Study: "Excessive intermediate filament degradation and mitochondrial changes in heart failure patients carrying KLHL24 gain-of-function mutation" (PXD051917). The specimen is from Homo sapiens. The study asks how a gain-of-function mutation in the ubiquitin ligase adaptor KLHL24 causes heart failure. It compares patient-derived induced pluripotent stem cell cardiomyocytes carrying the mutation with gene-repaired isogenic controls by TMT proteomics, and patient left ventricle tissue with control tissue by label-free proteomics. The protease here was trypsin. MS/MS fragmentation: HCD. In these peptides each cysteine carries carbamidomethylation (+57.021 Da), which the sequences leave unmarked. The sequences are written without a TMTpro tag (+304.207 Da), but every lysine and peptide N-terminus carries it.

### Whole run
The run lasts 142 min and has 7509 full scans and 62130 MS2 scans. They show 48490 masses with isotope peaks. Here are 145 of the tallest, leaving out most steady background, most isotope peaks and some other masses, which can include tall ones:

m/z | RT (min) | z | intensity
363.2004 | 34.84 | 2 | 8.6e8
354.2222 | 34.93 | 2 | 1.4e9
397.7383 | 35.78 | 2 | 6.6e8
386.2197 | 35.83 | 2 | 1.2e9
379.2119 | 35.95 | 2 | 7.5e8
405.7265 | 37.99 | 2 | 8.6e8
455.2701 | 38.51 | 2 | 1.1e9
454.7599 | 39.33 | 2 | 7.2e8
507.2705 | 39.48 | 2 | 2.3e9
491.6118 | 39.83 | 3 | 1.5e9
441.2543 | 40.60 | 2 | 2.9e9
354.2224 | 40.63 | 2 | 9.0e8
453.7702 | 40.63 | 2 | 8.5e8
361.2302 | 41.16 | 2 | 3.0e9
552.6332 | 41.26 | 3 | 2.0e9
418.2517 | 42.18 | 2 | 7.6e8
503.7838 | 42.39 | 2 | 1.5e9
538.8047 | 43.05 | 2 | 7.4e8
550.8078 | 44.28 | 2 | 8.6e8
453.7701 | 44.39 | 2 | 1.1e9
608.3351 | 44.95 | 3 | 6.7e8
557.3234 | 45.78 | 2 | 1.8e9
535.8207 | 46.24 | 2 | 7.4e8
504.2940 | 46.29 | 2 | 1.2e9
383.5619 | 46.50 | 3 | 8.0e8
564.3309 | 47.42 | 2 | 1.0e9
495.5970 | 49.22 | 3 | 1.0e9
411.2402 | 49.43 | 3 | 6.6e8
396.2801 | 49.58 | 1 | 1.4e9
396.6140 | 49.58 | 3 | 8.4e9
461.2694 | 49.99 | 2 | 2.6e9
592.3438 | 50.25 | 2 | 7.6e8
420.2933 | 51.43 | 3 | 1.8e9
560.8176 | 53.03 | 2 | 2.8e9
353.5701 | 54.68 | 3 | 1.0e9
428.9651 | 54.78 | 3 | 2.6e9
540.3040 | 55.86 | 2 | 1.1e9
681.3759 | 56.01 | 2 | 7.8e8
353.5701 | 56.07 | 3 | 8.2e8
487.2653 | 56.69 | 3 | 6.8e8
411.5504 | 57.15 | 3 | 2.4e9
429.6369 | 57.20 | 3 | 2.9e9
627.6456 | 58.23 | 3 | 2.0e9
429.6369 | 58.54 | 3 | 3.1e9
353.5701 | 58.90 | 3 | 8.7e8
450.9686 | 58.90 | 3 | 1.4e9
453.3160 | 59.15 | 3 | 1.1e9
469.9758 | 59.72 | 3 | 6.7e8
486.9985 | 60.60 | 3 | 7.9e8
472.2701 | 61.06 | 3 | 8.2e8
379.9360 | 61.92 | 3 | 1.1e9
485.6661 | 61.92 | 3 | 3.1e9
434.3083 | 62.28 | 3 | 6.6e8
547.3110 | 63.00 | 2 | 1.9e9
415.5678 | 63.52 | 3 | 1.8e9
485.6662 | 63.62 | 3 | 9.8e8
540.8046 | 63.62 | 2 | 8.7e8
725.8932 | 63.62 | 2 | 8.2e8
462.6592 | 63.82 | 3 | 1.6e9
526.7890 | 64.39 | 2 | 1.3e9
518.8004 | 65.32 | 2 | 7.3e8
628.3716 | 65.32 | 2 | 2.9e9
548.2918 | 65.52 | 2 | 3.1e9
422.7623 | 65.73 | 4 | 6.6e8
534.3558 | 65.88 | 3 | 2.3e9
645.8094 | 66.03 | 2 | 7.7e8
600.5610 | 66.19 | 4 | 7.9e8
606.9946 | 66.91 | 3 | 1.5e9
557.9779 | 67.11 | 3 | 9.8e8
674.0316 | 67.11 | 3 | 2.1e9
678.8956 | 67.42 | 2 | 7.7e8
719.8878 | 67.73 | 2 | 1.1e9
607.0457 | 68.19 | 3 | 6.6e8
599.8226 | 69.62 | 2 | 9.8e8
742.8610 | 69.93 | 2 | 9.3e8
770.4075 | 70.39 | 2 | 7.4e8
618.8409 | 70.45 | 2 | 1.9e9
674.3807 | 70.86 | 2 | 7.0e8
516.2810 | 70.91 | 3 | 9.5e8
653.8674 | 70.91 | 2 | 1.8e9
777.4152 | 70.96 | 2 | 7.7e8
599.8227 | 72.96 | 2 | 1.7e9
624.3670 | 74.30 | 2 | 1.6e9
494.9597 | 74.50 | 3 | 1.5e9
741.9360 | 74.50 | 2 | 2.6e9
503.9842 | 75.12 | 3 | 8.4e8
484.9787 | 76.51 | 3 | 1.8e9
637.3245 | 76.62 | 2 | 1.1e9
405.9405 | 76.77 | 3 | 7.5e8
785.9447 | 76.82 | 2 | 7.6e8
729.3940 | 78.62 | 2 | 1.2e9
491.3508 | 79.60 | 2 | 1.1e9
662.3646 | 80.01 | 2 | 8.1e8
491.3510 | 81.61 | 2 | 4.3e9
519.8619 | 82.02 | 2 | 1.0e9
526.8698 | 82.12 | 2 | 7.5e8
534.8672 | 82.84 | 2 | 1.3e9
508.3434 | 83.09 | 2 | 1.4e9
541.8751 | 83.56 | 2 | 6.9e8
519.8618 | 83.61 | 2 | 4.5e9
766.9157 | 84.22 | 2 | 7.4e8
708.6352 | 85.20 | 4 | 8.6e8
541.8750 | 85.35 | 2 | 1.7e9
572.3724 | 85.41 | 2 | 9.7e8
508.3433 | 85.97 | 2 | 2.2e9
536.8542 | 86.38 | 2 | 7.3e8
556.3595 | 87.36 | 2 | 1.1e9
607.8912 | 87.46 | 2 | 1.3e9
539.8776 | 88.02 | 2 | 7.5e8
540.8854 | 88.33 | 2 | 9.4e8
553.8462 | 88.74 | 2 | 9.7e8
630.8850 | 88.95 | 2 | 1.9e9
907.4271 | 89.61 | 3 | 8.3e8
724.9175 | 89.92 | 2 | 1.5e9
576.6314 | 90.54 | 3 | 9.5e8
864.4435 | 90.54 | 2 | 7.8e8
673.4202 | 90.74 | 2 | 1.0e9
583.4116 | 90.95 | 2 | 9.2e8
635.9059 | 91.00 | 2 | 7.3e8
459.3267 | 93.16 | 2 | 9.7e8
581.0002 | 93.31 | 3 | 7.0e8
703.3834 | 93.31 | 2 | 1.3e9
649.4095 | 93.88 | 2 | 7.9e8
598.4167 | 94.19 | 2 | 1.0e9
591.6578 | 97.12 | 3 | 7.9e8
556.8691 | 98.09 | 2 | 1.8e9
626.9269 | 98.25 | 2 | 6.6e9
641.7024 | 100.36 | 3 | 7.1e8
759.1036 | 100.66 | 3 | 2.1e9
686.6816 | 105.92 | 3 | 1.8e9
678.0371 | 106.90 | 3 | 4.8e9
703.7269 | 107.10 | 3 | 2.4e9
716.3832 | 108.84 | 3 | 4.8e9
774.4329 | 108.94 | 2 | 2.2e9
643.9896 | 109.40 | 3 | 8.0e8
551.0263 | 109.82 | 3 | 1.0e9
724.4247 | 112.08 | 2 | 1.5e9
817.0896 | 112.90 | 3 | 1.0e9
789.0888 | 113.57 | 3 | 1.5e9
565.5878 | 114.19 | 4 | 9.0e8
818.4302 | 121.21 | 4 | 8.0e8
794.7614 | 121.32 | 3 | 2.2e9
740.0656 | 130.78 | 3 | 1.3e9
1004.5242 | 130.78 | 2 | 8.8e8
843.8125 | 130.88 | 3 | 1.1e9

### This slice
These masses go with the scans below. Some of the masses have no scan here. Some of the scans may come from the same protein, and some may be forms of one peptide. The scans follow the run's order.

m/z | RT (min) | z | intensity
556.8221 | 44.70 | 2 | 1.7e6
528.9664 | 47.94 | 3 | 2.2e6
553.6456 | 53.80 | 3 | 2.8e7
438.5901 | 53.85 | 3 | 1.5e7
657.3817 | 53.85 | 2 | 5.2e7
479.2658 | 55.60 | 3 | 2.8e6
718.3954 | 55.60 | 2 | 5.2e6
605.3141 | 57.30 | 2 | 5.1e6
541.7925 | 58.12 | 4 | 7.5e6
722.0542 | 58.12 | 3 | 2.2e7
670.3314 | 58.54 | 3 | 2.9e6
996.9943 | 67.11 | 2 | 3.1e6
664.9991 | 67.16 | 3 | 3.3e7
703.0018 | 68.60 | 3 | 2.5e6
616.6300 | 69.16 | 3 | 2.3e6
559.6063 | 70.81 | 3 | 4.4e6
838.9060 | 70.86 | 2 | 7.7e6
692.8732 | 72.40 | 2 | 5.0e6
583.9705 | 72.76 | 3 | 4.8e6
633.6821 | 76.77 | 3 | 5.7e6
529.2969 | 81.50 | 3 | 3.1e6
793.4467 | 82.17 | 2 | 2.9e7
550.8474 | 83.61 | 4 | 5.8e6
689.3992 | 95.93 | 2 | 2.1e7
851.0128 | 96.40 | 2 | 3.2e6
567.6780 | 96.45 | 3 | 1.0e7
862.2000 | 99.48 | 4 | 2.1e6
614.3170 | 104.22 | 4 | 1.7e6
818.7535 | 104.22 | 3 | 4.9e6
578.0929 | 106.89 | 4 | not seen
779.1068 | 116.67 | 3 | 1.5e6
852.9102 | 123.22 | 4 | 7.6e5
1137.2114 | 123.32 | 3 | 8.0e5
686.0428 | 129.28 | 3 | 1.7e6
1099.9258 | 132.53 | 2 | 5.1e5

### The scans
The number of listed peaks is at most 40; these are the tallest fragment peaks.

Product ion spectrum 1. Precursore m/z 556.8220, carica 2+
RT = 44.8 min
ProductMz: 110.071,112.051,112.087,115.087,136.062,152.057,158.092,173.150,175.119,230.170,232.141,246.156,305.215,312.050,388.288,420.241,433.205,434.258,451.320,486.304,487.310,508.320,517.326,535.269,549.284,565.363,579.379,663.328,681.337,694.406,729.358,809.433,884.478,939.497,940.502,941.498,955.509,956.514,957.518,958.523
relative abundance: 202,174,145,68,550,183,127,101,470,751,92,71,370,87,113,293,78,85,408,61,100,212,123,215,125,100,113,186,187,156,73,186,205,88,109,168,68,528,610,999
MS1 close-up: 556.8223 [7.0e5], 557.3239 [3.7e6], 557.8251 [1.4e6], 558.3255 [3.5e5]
ID: none found

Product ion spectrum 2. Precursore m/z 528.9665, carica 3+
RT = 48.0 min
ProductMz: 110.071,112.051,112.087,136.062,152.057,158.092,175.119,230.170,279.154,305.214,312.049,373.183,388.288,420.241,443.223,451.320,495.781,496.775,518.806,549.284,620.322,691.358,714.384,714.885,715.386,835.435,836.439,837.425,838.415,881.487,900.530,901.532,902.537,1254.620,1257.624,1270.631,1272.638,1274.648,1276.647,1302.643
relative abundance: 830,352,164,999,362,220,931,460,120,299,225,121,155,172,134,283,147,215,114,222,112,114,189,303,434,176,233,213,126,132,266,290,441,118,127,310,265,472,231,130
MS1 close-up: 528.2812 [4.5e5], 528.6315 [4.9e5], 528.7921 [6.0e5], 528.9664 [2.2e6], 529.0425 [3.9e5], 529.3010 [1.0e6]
ID: EDAAATKDR
Conf.: high
Alternatives: n/a
Protein: Kinectin (KTN1, Q86UP2)
Labelled peaks:
ion	m/z
y1	175.12
y7++	518.81
b2	549.28
b3	620.32
b4	691.36
y1-NH3	158.09
immonium R-NH3	112.09
intact tag	305.21

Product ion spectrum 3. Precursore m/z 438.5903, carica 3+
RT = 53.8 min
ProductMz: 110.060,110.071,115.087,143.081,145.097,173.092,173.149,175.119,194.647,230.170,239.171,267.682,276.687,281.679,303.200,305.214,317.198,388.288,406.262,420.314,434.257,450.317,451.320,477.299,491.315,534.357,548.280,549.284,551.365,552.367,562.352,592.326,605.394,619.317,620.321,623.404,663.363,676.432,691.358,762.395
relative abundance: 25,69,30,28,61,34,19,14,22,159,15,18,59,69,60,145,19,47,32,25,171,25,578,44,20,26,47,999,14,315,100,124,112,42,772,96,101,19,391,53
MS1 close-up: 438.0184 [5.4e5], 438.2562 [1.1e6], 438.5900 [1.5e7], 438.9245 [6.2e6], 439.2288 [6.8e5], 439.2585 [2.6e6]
Against scan 2, the neutral mass is about 271.13 Da lighter. The peaks in common include scan 2's b2, b3 and b4.
ID: EDAAATK
Conf.: high
Alternatives: n/a
Protein: Kinectin (KTN1, Q86UP2)
Labelled peaks:
ion	m/z
y1	451.32
y2	552.37
y2++	276.69
y3	623.40
b1	434.26
b2	549.28
b3	620.32
b4	691.36
b5	762.40
y2-H2O	534.36
y2-H2O++	267.68
y3-H2O	605.39
y3-H2O++	303.20
y4-H2O	676.43
a1	406.26
a3	592.33
a4	663.36
int(AA-CO)	115.09
int(AA)	143.08
int(AT-CO)	145.10
int(AT)	173.09
intact tag	305.21

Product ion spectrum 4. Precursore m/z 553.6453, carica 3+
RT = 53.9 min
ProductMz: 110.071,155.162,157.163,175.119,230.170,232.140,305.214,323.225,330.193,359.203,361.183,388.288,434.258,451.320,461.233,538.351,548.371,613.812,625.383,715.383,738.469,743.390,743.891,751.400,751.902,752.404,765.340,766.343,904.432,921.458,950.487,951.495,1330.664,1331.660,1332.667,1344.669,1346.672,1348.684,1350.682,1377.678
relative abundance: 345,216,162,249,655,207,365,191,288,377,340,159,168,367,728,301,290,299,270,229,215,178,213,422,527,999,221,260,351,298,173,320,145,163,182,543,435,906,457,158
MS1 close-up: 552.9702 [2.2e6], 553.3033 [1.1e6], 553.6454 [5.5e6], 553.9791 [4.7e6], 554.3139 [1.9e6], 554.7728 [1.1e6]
ID: ERESDLSSK
Conf.: high
Alternatives: n/a
Protein: Kinectin (KTN1, Q86UP2)
Labelled peaks:
ion	m/z
y1	451.32
y2	538.35
y3	625.38
y4	738.47
b1	434.26
b5	921.46
b5++	461.23
b5-NH3	904.43
intact tag	305.21

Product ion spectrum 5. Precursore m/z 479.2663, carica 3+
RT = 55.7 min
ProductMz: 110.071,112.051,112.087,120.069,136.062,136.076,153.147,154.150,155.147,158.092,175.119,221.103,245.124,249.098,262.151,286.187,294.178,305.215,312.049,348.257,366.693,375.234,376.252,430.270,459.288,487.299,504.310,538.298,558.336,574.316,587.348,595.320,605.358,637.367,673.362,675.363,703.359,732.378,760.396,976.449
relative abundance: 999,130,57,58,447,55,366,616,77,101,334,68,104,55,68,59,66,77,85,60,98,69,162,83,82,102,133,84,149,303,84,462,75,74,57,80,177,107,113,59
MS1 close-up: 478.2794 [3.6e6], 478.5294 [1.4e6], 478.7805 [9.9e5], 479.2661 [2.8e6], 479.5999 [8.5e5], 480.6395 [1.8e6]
ID: AQTASDAGVGVR
Conf.: high
Alternatives: n/a
Protein: Endoribonuclease Dicer (DICER1, Q9UPY3)
Labelled peaks:
ion	m/z
y1	175.12
y5	487.30
y6	558.34
y7	673.36
y8	760.40
b1	376.25
b2	504.31
b3	605.36
y1-NH3	158.09
b3-H2O	587.35
a1	348.26
immonium R-NH3	112.09
intact tag	305.22

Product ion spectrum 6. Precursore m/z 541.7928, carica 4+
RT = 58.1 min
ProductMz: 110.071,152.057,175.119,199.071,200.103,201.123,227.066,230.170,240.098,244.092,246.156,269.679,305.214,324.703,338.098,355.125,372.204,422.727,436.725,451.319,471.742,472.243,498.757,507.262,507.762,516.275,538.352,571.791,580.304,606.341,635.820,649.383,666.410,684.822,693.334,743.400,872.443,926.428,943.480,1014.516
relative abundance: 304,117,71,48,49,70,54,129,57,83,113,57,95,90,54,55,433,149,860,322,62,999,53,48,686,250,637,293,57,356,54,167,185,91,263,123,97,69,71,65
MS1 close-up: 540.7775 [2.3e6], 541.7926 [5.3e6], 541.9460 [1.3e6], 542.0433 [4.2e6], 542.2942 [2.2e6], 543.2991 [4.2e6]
ID: TAEHEAAQQDLQSK
Conf.: high
Alternatives: n/a
Protein: Kinectin (KTN1, Q86UP2)
Labelled peaks:
ion	m/z
y1	451.32
y2	538.35
y2++	269.68
y3	666.41
b3	606.34
b4	743.40
b4++	372.20
b5	872.44
b5++	436.73
b6	943.48
b6++	472.24
b7	1014.52
b7++	507.76
b8++	571.79
b9++	635.82
b10++	693.33
y3-NH3	649.38
y3-H2O++	324.70
b7-H2O++	498.76
b10-NH3++	684.82
int(AQ)	200.10
int(QD)	244.09
immonium H	110.07
intact tag	305.21

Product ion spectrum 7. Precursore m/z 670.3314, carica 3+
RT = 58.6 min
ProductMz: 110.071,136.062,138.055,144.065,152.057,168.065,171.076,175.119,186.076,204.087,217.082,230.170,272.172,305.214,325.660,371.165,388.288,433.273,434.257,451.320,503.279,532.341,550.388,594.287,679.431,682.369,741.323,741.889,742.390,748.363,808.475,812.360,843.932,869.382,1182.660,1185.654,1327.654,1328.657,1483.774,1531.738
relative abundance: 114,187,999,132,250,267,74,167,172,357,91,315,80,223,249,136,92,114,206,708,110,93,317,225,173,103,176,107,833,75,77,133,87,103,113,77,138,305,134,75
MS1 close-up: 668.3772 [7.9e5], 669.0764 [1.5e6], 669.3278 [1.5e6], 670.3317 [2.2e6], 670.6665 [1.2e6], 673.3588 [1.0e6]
ID: ECM(+15.99)AGTSGSEEVK
Conf.: high
Alternatives: n/a
Protein: Kinectin (KTN1, Q86UP2)
Labelled peaks:
ion	m/z
y1	451.32
y2	550.39
y3	679.43
y4	808.48
b1	434.26
b2	594.29
b3	741.32
b4	812.36
b5	869.38
b4-CH4SO	748.36
intact tag	305.21

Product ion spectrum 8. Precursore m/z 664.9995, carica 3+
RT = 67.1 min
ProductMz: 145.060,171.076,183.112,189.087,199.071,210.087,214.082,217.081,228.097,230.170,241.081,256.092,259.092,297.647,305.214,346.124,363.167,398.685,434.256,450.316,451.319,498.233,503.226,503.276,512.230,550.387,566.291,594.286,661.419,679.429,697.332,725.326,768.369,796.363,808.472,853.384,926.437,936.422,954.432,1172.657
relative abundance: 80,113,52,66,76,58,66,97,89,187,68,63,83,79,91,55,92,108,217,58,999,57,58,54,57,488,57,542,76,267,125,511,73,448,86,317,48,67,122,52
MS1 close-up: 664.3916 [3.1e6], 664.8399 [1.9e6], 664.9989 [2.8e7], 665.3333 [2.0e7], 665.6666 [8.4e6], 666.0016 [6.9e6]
Compared with scan 7, the neutral mass is about 16.00 Da lighter. The peaks in common include scan 7's b1, b2, y1, y2, y3 and y4. Moved by the same mass: that scan's b3 to 725.33, b4 to 796.36, b5 to 853.38.
ID: ECMAGTSGSEEVK
Conf.: high
Alternatives: n/a
Protein: Kinectin (KTN1, Q86UP2)
Labelled peaks:
ion	m/z
y1	451.32
y2	550.39
y3	679.43
y4	808.47
b1	434.26
b2	594.29
b3	725.33
b4	796.36
b5	853.38
b6	954.43
y3-H2O	661.42
b6-H2O	936.42
a2	566.29
a3	697.33
a4	768.37
a6	926.44
int(SG)	145.06
int(TS-H2O)	171.08
int(TS)	189.09
int(SE-H2O)	199.07
int(SE)	217.08
int(EE-H2O)	241.08
int(EE)	259.09
int(SEE)	346.12
intact tag	305.21

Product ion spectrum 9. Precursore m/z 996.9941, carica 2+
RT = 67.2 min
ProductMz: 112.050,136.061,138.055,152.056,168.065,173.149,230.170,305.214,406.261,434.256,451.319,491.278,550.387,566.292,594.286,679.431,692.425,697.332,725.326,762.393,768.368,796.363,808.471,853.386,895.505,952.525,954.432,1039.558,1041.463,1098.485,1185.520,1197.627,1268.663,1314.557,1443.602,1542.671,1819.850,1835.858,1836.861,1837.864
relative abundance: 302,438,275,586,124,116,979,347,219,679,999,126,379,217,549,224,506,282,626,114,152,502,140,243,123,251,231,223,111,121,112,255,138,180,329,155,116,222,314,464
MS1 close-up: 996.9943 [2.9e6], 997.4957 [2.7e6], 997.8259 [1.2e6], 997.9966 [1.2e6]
Same neutral mass as scan 8, at another charge and at about the same time. Shared peaks include that scan's b3, b4, b5, b6, y1, y2, y3 and y4.
ID: ECMAGTSGSEEVK
Conf.: high
Alternatives: n/a
Protein: Kinectin (KTN1, Q86UP2)
Labelled peaks:
ion	m/z
y1	451.32
y2	550.39
y3	679.43
y4	808.47
y5	895.51
y6	952.53
y7	1039.56
y9	1197.63
y10	1268.66
b1	434.26
b2	594.29
b3	725.33
b4	796.36
b5	853.39
b6	954.43
b7	1041.46
b8	1098.49
b9	1185.52
b10	1314.56
b11	1443.60
b12	1542.67
a1	406.26
a2	566.29
a3	697.33
a4	768.37
intact tag	305.21

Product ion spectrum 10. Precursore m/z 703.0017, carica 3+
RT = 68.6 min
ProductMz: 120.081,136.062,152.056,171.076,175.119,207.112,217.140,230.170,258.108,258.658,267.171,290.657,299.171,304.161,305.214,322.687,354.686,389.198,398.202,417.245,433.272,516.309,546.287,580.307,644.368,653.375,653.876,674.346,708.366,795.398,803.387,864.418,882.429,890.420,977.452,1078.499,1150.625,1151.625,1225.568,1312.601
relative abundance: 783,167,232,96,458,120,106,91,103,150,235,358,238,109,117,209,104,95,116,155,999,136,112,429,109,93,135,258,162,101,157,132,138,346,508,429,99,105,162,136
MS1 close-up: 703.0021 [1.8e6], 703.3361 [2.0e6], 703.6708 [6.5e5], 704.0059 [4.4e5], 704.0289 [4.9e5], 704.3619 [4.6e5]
ID: QM(+15.99)QSSFTSSEQELER
Conf.: high
Alternatives: n/a
Protein: Kinectin (KTN1, Q86UP2)
Labelled peaks:
ion	m/z
y1	175.12
y2	304.16
y3	417.25
y4	546.29
y5	674.35
y6	803.39
y7	890.42
y8	977.45
y9	1078.50
y10	1225.57
y11	1312.60
b1	433.27
b2	580.31
b3	708.37
b4	795.40
b5	882.43
b2-CH4SO	516.31
b3-CH4SO	644.37
b5-H2O	864.42
int(EQ)	258.11
immonium F	120.08
intact tag	305.21

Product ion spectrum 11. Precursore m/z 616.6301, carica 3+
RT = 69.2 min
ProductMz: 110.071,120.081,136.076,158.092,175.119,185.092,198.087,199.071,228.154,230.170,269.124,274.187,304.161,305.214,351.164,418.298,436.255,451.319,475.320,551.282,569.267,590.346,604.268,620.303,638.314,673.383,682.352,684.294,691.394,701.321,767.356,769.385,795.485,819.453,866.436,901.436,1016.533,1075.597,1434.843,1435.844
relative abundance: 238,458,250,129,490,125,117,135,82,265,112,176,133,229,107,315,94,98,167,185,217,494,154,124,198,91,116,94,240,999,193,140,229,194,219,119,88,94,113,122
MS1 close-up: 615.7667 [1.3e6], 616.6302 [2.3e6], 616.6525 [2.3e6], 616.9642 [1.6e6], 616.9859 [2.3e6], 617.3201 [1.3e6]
ID: MDSEQSPSIGYSSR
Conf.: high
Alternatives: n/a
Protein: Endoribonuclease Dicer (DICER1, Q9UPY3)
Labelled peaks:
ion	m/z
y1	175.12
y5	569.27
y6	682.35
y7	769.39
y8	866.44
b1	436.26
b2	551.28
b3	638.31
b4	767.36
y1-NH3	158.09
b3-H2O	620.30
immonium Y	136.08
intact tag	305.21
Probable second peptide in the scan: LGDTQQSIPGNEER, 3+, precursor 616.65. Ions: y2 304.16, b2 475.32, b3 590.35, y5 604.27, b4 691.39, y6 701.32, b5 819.45, y8 901.44

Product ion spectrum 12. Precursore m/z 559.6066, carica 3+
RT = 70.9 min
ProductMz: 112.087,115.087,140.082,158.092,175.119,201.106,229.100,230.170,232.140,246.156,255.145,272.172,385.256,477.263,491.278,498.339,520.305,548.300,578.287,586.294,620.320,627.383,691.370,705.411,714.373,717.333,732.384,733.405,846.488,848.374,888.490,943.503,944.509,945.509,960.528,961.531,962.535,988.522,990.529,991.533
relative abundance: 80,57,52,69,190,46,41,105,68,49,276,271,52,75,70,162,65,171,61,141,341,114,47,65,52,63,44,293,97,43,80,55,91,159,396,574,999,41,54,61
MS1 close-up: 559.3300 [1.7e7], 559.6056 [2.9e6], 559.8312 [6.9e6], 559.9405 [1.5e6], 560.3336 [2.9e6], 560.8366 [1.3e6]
ID: DGAPSPMMPNEAR
Conf.: high
Alternatives: n/a
Protein: DNA-directed RNA polymerase II subunit RPB2 (POLR2B, P30876)
Labelled peaks:
ion	m/z
y1	175.12
y2	246.16
y5	586.29
y6	717.33
y7	848.37
b2	477.26
b3	548.30
b5	732.38
y1-NH3	158.09
b5-H2O	714.37
a3	520.31
immonium R-NH3	112.09

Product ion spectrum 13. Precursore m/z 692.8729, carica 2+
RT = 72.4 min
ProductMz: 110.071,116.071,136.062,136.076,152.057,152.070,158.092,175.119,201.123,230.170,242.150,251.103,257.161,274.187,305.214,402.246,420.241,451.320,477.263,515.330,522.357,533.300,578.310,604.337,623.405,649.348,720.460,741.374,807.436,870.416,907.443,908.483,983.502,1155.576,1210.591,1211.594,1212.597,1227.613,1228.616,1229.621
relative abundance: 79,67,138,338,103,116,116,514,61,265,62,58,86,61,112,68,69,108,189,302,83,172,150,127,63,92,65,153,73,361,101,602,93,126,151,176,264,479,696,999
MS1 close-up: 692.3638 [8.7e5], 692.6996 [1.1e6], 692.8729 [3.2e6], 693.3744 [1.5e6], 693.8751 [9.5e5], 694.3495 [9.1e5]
ID: GDTYELQVR
Conf.: high
Alternatives: n/a
Protein: Dolichyl-diphosphooligosaccharide--protein glycosyltransferase subunit MAGT1 (MAGT1, Q9H0U3)
Labelled peaks:
ion	m/z
y1	175.12
y2	274.19
y3	402.25
y4	515.33
y6	807.44
y7	908.48
b2	477.26
b3	578.31
b4	741.37
b5	870.42
b6	983.50
y1-NH3	158.09
y2-NH3	257.16
immonium Y	136.08
intact tag	305.21

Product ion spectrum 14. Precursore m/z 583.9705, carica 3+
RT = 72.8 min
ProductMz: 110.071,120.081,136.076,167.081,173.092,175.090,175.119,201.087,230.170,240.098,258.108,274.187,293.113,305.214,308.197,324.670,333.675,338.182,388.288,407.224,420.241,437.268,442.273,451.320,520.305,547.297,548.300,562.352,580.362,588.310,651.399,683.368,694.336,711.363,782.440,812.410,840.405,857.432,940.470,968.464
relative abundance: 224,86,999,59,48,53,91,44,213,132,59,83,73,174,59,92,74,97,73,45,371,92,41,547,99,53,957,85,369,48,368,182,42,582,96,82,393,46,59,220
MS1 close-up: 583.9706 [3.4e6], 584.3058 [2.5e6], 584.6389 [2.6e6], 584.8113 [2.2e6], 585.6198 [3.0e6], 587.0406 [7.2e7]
ID: DQYEQMAEK
Conf.: high
Alternatives: n/a
Protein: Keratin, type I cytoskeletal 16 (KRT16, P08779) (or a close relative)
Labelled peaks:
ion	m/z
y1	451.32
y2	580.36
y3	651.40
y4	782.44
b1	420.24
b2	548.30
b3	711.36
b4	840.41
b5	968.46
y2-H2O	562.35
b3-NH3	694.34
a2	520.31
a3	683.37
a4	812.41
a5	940.47
int(AE-CO)	173.09
int(AE)	201.09
int(EQ-H2O)	240.10
int(EQ)	258.11
int(YE)	293.11
immonium Y	136.08
intact tag	305.21

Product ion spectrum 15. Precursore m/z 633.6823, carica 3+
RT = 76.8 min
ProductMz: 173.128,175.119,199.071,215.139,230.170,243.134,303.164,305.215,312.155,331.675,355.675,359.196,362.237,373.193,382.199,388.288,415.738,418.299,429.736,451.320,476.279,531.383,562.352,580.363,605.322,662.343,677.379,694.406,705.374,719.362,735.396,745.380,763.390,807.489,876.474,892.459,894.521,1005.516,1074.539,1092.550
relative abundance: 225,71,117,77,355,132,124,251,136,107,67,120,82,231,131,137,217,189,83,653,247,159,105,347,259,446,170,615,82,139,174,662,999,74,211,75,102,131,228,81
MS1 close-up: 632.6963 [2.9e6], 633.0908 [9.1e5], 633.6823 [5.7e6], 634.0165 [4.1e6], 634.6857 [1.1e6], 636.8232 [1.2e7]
ID: GNEGTLESINEK
Conf.: high
Alternatives: n/a
Protein: DNA/RNA-binding protein KIN17 (KIN, O60870)
Labelled peaks:
ion	m/z
y1	451.32
y2	580.36
y3	694.41
y4	807.49
y5	894.52
b1	362.24
b2	476.28
b3	605.32
b4	662.34
b5	763.39
b6	876.47
b7	1005.52
b8	1092.55
y2-H2O	562.35
y3-NH3	677.38
b5-H2O	745.38
b8-H2O	1074.54
a5	735.40
int(TL)	215.14
int(LE)	243.13
intact tag	305.22

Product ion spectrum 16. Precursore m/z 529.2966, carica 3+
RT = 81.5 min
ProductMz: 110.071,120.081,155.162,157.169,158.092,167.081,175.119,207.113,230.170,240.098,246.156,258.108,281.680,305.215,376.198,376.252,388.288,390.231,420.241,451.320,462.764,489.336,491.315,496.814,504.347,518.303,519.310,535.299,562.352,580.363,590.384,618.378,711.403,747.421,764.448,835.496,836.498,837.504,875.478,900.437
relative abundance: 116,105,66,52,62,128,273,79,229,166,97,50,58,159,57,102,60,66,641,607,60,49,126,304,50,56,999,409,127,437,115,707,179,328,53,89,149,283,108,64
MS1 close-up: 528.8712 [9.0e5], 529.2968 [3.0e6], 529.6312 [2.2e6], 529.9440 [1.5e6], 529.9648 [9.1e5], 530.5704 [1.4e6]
ID: DVVEQMEK
Conf.: high
Alternatives: n/a
Protein: Kinectin (KTN1, Q86UP2)
Labelled peaks:
ion	m/z
y1	451.32
y2	580.36
y3	711.40
b1	420.24
b2	519.31
b3	618.38
b4	747.42
b5	875.48
y2-H2O	562.35
y2-H2O++	281.68
a2	491.32
a3	590.38
int(EQ-H2O)	240.10
int(EQ)	258.11
intact tag	305.22

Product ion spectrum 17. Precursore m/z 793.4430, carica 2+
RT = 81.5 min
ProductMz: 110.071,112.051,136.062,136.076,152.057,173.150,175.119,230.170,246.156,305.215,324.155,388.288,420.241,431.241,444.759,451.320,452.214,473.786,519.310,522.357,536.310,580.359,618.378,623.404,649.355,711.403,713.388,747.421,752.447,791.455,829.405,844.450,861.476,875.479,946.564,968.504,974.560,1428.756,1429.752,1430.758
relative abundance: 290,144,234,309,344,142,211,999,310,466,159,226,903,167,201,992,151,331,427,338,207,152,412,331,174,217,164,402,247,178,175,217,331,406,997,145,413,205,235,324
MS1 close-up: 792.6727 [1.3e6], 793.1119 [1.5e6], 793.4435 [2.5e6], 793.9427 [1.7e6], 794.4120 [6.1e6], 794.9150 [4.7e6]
The same neutral mass as scan 16, in a different charge state and at about the same time. Shared peaks include scan 16's b1, b2, b3, b4, b5, y1, y2 and y3.
ID: DVVEQMEK
Conf.: high
Alternatives: n/a
Protein: Kinectin (KTN1, Q86UP2)
Labelled peaks:
ion	m/z
y1	451.32
y2	580.36
y3	711.40
y5	968.50
b1	420.24
b2	519.31
b3	618.38
b4	747.42
b5	875.48
intact tag	305.22
Probable second peptide in the scan: DREVGIPPEQSLETAK, 3+, precursor 793.11. Ions: y2 522.36, y3 623.40, y4 752.45, b5 861.48, b6 974.56

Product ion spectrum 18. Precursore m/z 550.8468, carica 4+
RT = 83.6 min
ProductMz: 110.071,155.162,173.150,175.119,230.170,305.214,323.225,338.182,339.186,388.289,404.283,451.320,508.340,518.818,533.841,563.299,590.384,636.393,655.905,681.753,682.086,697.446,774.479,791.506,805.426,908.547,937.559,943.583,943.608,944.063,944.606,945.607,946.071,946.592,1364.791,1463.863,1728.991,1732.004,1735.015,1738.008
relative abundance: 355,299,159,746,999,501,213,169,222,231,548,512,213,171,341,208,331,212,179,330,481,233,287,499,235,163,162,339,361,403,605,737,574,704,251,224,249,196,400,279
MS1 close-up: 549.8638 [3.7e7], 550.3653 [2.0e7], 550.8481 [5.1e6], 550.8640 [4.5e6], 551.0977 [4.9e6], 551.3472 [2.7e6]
ID: KVETLMVPSKR
Conf.: high
Alternatives: n/a
Protein: Kinectin (KTN1, Q86UP2)
Labelled peaks:
ion	m/z
y1	175.12
y4	791.51
y9	1364.79
y10	1463.86
b4++	533.84
b5++	590.38
b6++	655.91
y4-NH3	774.48
intact tag	305.21

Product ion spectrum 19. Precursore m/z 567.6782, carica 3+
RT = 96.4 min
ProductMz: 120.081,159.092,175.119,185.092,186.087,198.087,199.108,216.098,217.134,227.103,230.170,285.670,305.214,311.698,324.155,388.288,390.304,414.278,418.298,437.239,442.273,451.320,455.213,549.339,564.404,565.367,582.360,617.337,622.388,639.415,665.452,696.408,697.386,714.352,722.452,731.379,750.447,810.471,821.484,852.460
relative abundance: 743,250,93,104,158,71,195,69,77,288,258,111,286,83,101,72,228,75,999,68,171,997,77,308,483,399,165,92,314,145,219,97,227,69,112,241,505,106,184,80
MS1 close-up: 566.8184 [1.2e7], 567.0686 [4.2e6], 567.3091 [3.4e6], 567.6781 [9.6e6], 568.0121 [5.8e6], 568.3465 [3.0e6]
ID: IFGQANTTLK
Conf.: high
Alternatives: n/a
Protein: Long-chain-fatty-acid--CoA ligase 1 (ACSL1, P33121)
Labelled peaks:
ion	m/z
y1	451.32
y2	564.40
y3	665.45
b1	418.30
b2	565.37
b3	622.39
b4	750.45
b5	821.48
a1	390.30
a4	722.45
int(GQ)	186.09
int(NT-H2O)	198.09
int(NT)	216.10
immonium F	120.08
intact tag	305.21

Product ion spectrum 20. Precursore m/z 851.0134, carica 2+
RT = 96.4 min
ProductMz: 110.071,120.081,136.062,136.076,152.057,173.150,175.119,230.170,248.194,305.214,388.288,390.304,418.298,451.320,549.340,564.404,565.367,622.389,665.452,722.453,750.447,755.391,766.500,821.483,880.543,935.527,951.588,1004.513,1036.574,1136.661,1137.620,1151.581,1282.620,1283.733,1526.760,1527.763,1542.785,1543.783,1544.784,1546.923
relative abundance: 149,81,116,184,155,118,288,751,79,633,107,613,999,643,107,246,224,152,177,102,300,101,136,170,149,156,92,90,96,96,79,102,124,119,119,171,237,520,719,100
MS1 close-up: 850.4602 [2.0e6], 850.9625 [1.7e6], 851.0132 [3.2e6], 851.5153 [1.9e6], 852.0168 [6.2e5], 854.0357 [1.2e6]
The same neutral mass as scan 19, at another charge and at about the same time. Shared peaks include that scan's b1, b2, b3, b4, b5, y1, y2 and y3.
ID: IFGQANTTLK
Conf.: high
Alternatives: n/a
Protein: Long-chain-fatty-acid--CoA ligase 1 (ACSL1, P33121)
Labelled peaks:
ion	m/z
y1	451.32
y2	564.40
y3	665.45
y4	766.50
y5	880.54
y6	951.59
y8	1136.66
y9	1283.73
b1	418.30
b2	565.37
b3	622.39
b4	750.45
b5	821.48
b6	935.53
b7	1036.57
b8	1137.62
a1	390.30
a4	722.45
immonium F	120.08
intact tag	305.21

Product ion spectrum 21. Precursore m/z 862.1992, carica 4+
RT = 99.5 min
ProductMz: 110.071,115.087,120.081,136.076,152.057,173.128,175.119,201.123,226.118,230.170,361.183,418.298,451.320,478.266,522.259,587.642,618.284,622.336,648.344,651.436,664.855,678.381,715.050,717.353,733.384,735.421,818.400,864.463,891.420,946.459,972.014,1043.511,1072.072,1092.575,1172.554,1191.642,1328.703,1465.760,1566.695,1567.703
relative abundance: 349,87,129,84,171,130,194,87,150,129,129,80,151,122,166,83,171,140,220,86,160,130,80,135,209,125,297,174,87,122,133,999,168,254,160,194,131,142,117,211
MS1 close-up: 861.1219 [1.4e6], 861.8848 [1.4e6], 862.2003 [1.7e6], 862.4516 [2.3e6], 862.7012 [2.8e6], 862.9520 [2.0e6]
ID: ETSIELDVHHPPTVTLSIEPQTVQEGER
Conf.: high
Alternatives: n/a
Protein: Kin of IRRE-like protein 1 (KIRREL1, Q96J84)
Labelled peaks:
ion	m/z
y1	175.12
y3	361.18
y5	618.28
y6	717.35
y7	818.40
y8	946.46
y9	1043.51
y9++	522.26
y10	1172.55
b3	622.34
b4	735.42
b5	864.46
b7	1092.58
b8	1191.64
b9	1328.70
b9++	664.86
b10	1465.76
b10++	733.38
b13+++	587.64
b15-H2O++	972.01
b17-H2O++	1072.07
int(SI-CO)	173.13
int(SI)	201.12
int(PQ)	226.12
immonium H	110.07

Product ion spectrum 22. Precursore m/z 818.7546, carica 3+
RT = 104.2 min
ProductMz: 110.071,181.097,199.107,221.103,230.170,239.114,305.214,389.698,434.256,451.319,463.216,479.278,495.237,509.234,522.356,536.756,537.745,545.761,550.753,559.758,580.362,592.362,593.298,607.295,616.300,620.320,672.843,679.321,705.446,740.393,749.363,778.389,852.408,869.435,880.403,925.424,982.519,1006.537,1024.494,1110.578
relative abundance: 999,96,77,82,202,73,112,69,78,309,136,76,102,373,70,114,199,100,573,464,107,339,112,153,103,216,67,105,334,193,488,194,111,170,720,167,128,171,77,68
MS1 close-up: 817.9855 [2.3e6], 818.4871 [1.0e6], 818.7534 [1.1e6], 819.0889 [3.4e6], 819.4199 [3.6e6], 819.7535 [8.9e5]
ID: EADEMHTLLQLECEK
Conf.: high
Alternatives: n/a
Protein: Kinectin (KTN1, Q86UP2)
Labelled peaks:
ion	m/z
y1	451.32
y2	580.36
y3	740.39
y4	869.44
y5	982.52
y6	1110.58
b1	434.26
b3	620.32
b4	749.36
b5	880.40
b6++	509.23
b7++	559.76
b8++	616.30
b9++	672.84
y4-NH3	852.41
b7-H2O++	550.75
b8-H2O++	607.30
int(HT-H2O)	221.10
int(HT)	239.11
immonium H	110.07
intact tag	305.21
Probable second peptide in the scan: DGDSVM(+15.99)VLPTIPEEEAK, 3+, precursor 818.77. Ions: y2 522.36, b4 679.32, b5 778.39, b6 925.42, y6 1006.54, b7 1024.49

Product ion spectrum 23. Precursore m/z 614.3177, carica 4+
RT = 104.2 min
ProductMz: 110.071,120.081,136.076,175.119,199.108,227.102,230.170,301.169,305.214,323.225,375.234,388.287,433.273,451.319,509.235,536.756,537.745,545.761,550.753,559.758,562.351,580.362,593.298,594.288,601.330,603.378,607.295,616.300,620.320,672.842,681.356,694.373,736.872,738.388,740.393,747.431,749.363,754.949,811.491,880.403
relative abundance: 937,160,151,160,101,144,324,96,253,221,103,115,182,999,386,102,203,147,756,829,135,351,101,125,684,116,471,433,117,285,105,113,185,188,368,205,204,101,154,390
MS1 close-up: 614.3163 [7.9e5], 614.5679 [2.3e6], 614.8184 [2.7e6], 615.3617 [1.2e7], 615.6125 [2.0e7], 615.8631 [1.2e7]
The same neutral mass as scan 22, at another charge and at about the same time. Recurring here: scan 22's b5, b6++, b7++, b8++, b9++, y1, y2 and y3.
ID: EADEMHTLLQLECEK
Conf.: high
Alternatives: n/a
Protein: Kinectin (KTN1, Q86UP2)
Labelled peaks:
ion	m/z
y1	451.32
y2	580.36
y3	740.39
b3	620.32
b4	749.36
b5	880.40
b6++	509.24
b7++	559.76
b8++	616.30
b9++	672.84
b10++	736.87
y2-H2O	562.35
b7-H2O++	550.75
b8-H2O++	607.30
immonium H	110.07
intact tag	305.21

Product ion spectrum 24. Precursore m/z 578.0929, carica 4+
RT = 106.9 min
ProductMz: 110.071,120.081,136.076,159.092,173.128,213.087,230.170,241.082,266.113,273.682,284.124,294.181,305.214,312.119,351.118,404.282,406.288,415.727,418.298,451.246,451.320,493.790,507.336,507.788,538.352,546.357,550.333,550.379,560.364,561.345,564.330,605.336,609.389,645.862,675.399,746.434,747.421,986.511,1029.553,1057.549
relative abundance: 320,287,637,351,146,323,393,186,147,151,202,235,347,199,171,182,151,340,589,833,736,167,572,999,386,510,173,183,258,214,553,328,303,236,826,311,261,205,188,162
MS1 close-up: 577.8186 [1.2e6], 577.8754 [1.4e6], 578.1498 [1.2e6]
ID: YHPQALIYPLTVASK
Conf.: high
Alternatives: n/a
Protein: Serine/threonine-protein kinase mTOR (MTOR, P42345)
Labelled peaks:
ion	m/z
y1	451.32
y2	538.35
y3	609.39
b2	605.34
b4++	415.73
b5++	451.25
b6++	507.79
b7++	564.33
b8++	645.86
immonium H	110.07
immonium Y	136.08
intact tag	305.21

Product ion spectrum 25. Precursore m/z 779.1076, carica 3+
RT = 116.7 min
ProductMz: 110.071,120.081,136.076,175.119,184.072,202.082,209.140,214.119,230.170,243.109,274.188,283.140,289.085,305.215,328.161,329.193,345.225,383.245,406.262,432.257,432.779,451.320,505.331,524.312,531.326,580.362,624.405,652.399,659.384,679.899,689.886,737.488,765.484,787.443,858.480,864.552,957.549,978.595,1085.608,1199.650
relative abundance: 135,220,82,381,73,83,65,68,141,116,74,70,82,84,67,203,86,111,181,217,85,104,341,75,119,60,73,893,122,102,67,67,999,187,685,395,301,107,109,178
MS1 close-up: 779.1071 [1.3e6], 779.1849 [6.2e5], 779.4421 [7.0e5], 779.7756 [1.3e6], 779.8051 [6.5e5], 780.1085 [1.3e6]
ID: TVFLVNSANQVAQQVSAVR
Conf.: high
Alternatives: n/a
Protein: Endoribonuclease Dicer (DICER1, Q9UPY3)
Labelled peaks:
ion	m/z
y1	175.12
y2	274.19
y3	345.23
y4	432.26
y5	531.33
y6	659.38
y7	787.44
y8	858.48
y9	957.55
y10	1085.61
y11	1199.65
b1	406.26
b2	505.33
b3	652.40
b4	765.48
b5	864.55
b6	978.60
a3	624.41
a4	737.49
int(NS-H2O)	184.07
int(NS)	202.08
int(VN)	214.12
int(NQ)	243.11
int(AQQ)	328.16
immonium F	120.08
intact tag	305.22

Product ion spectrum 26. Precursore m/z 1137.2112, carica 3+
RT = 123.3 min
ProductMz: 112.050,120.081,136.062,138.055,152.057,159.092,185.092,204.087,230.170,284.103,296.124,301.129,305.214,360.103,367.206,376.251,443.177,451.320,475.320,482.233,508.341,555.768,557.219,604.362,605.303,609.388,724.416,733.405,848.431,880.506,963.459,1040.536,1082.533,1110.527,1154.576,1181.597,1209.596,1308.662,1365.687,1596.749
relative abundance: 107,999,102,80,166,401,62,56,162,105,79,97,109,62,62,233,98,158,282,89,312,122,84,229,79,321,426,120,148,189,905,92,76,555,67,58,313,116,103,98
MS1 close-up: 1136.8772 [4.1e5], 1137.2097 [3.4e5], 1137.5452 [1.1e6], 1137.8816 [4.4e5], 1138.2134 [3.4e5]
ID: AVEEDDFVVGFWNPSEENCGVDTGK with an M+1 precursor
Conf.: high
Alternatives: n/a
Protein: Endoribonuclease Dicer (DICER1, Q9UPY3)
Labelled peaks:
ion	m/z
y1	451.32
y2	508.34
y3	609.39
y4	724.42
y6	880.51
y7	1040.54
y8	1154.58
y12	1596.75
b1	376.25
b2	475.32
b3	604.36
b4	733.41
b5	848.43
b6	963.46
b7	1110.53
b8	1209.60
b9	1308.66
b10	1365.69
a7	1082.53
a8	1181.60
int(PS)	185.09
int(WN)	301.13
int(EDD)	360.10
int(PSEE)	443.18
int(PSEEN)	557.22
immonium F	120.08
immonium W	159.09
intact tag	305.21

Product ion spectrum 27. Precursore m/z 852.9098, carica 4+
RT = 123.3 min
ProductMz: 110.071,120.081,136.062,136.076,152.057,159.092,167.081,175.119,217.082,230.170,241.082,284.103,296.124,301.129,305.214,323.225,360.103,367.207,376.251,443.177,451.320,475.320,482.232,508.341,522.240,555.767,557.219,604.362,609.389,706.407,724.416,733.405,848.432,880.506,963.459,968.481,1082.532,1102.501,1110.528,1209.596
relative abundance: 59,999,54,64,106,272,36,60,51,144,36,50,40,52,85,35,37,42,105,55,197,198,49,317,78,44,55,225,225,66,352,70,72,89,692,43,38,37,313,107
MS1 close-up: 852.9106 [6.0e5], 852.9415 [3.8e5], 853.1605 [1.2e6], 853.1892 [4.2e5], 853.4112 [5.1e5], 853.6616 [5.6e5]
ID: AVEEDDFVVGFWNPSEENCGVDTGK
Conf.: high
Alternatives: n/a
Protein: Endoribonuclease Dicer (DICER1, Q9UPY3)
Labelled peaks:
ion	m/z
y1	451.32
y2	508.34
y3	609.39
y4	724.42
y6	880.51
b1	376.25
b2	475.32
b3	604.36
b4	733.41
b5	848.43
b6	963.46
b7	1110.53
b8	1209.60
y4-H2O	706.41
a7	1082.53
int(SE)	217.08
int(WN)	301.13
int(EDD)	360.10
int(PSEE)	443.18
int(PSEEN)	557.22
immonium F	120.08
immonium W	159.09
intact tag	305.21

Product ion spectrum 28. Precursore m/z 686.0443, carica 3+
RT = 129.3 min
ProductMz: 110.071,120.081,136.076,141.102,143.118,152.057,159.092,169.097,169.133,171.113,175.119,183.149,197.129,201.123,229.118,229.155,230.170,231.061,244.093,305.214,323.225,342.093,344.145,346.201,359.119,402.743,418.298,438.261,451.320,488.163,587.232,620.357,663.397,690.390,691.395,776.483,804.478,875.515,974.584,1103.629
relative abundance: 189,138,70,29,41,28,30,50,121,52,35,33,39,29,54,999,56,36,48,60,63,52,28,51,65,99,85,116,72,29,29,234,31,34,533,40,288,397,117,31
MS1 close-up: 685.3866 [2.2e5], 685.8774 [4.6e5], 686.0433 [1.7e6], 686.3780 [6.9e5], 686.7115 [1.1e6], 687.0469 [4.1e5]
ID: LSDALAVEDDQVAPVPL
Conf.: high
Alternatives: n/a
Protein: Kinectin (KTN1, Q86UP2)
Labelled peaks:
ion	m/z
y2	229.16
b1	418.30
b3	620.36
b4	691.40
b5	804.48
b6	875.52
b7	974.58
b8	1103.63
a4	663.40
a5	776.48
int(AP-CO)	141.10
int(AV-CO)	143.12
int(AP)	169.10
int(PV-CO)	169.13
int(AV)	171.11
int(PV)	197.13
int(VE-CO)	201.12
int(VE)	229.12
int(DD)	231.06
int(DQ)	244.09
int(VED)	344.15
int(DDQ)	359.12
int(EDDQ)	488.16
intact tag	305.21

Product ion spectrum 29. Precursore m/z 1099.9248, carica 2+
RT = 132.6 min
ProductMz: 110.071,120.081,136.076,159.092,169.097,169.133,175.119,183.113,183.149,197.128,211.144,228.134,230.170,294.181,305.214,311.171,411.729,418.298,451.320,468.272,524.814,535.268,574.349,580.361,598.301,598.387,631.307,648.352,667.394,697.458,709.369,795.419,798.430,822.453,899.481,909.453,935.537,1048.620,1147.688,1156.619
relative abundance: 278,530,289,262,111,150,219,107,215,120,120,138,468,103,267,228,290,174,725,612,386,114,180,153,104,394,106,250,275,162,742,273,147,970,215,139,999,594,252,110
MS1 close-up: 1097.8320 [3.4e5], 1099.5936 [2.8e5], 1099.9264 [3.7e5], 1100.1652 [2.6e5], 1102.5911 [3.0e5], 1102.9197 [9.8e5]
ID: unidentified

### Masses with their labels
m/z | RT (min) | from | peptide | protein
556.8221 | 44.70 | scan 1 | unknown | -
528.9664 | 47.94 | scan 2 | EDAAATKDR | KTN1
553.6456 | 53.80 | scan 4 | ERESDLSSK | KTN1
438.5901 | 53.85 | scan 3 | EDAAATK | KTN1
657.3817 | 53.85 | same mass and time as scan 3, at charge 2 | EDAAATK | KTN1
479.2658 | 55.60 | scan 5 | AQTASDAGVGVR | DICER1
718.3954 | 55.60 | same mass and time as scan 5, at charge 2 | AQTASDAGVGVR | DICER1
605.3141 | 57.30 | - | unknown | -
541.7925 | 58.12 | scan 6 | TAEHEAAQQDLQSK | KTN1
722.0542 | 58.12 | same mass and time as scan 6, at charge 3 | TAEHEAAQQDLQSK | KTN1
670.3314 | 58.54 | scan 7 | ECM(+15.99)AGTSGSEEVK | KTN1
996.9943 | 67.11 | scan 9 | ECMAGTSGSEEVK | KTN1
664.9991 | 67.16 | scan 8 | ECMAGTSGSEEVK | KTN1
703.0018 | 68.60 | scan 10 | QM(+15.99)QSSFTSSEQELER | KTN1
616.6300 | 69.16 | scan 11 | MDSEQSPSIGYSSR | DICER1
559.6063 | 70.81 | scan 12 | DGAPSPMMPNEAR | POLR2B
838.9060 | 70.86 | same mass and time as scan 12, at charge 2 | DGAPSPMMPNEAR | POLR2B
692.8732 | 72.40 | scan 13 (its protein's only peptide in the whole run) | GDTYELQVR | MAGT1 (rests on one peptide)
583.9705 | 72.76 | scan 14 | DQYEQMAEK | KRT16 (or a close relative)
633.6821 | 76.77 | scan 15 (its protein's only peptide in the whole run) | GNEGTLESINEK | KIN (rests on one peptide)
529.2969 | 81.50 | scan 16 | DVVEQMEK | KTN1
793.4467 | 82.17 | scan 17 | DVVEQMEK | KTN1
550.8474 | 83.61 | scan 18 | KVETLMVPSKR | KTN1
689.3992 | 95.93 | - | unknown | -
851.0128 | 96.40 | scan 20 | IFGQANTTLK | ACSL1
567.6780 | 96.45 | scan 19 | IFGQANTTLK | ACSL1
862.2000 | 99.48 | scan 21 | ETSIELDVHHPPTVTLSIEPQTVQEGER | KIRREL1
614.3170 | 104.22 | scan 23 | EADEMHTLLQLECEK | KTN1
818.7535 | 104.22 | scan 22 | EADEMHTLLQLECEK | KTN1
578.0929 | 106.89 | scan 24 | YHPQALIYPLTVASK | MTOR
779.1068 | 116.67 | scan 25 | TVFLVNSANQVAQQVSAVR | DICER1
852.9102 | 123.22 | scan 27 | AVEEDDFVVGFWNPSEENCGVDTGK | DICER1
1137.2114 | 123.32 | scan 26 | AVEEDDFVVGFWNPSEENCGVDTGK with an M+1 precursor | DICER1
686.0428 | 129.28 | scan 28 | LSDALAVEDDQVAPVPL | KTN1
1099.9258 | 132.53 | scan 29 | unknown | -

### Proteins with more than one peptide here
- Scans 2, 3, 4, 6, 7, 8, 9, 10, 16, 17, 18, 22, 23 and 28: 10 peptides of Kinectin (KTN1, Q86UP2). These scans cover residues 86-102, 180-190, 346-354, 508-521, 728-735, 951-959, 1104-1116, 1124-1138 and 1177-1191 of its 1357 residues.
- Scans 5, 11, 25, 26 and 27: 4 peptides of Endoribonuclease Dicer (DICER1, Q9UPY3). These scans cover residues 96-114, 1072-1083, 1275-1288 and 1517-1541 of its 1922 residues.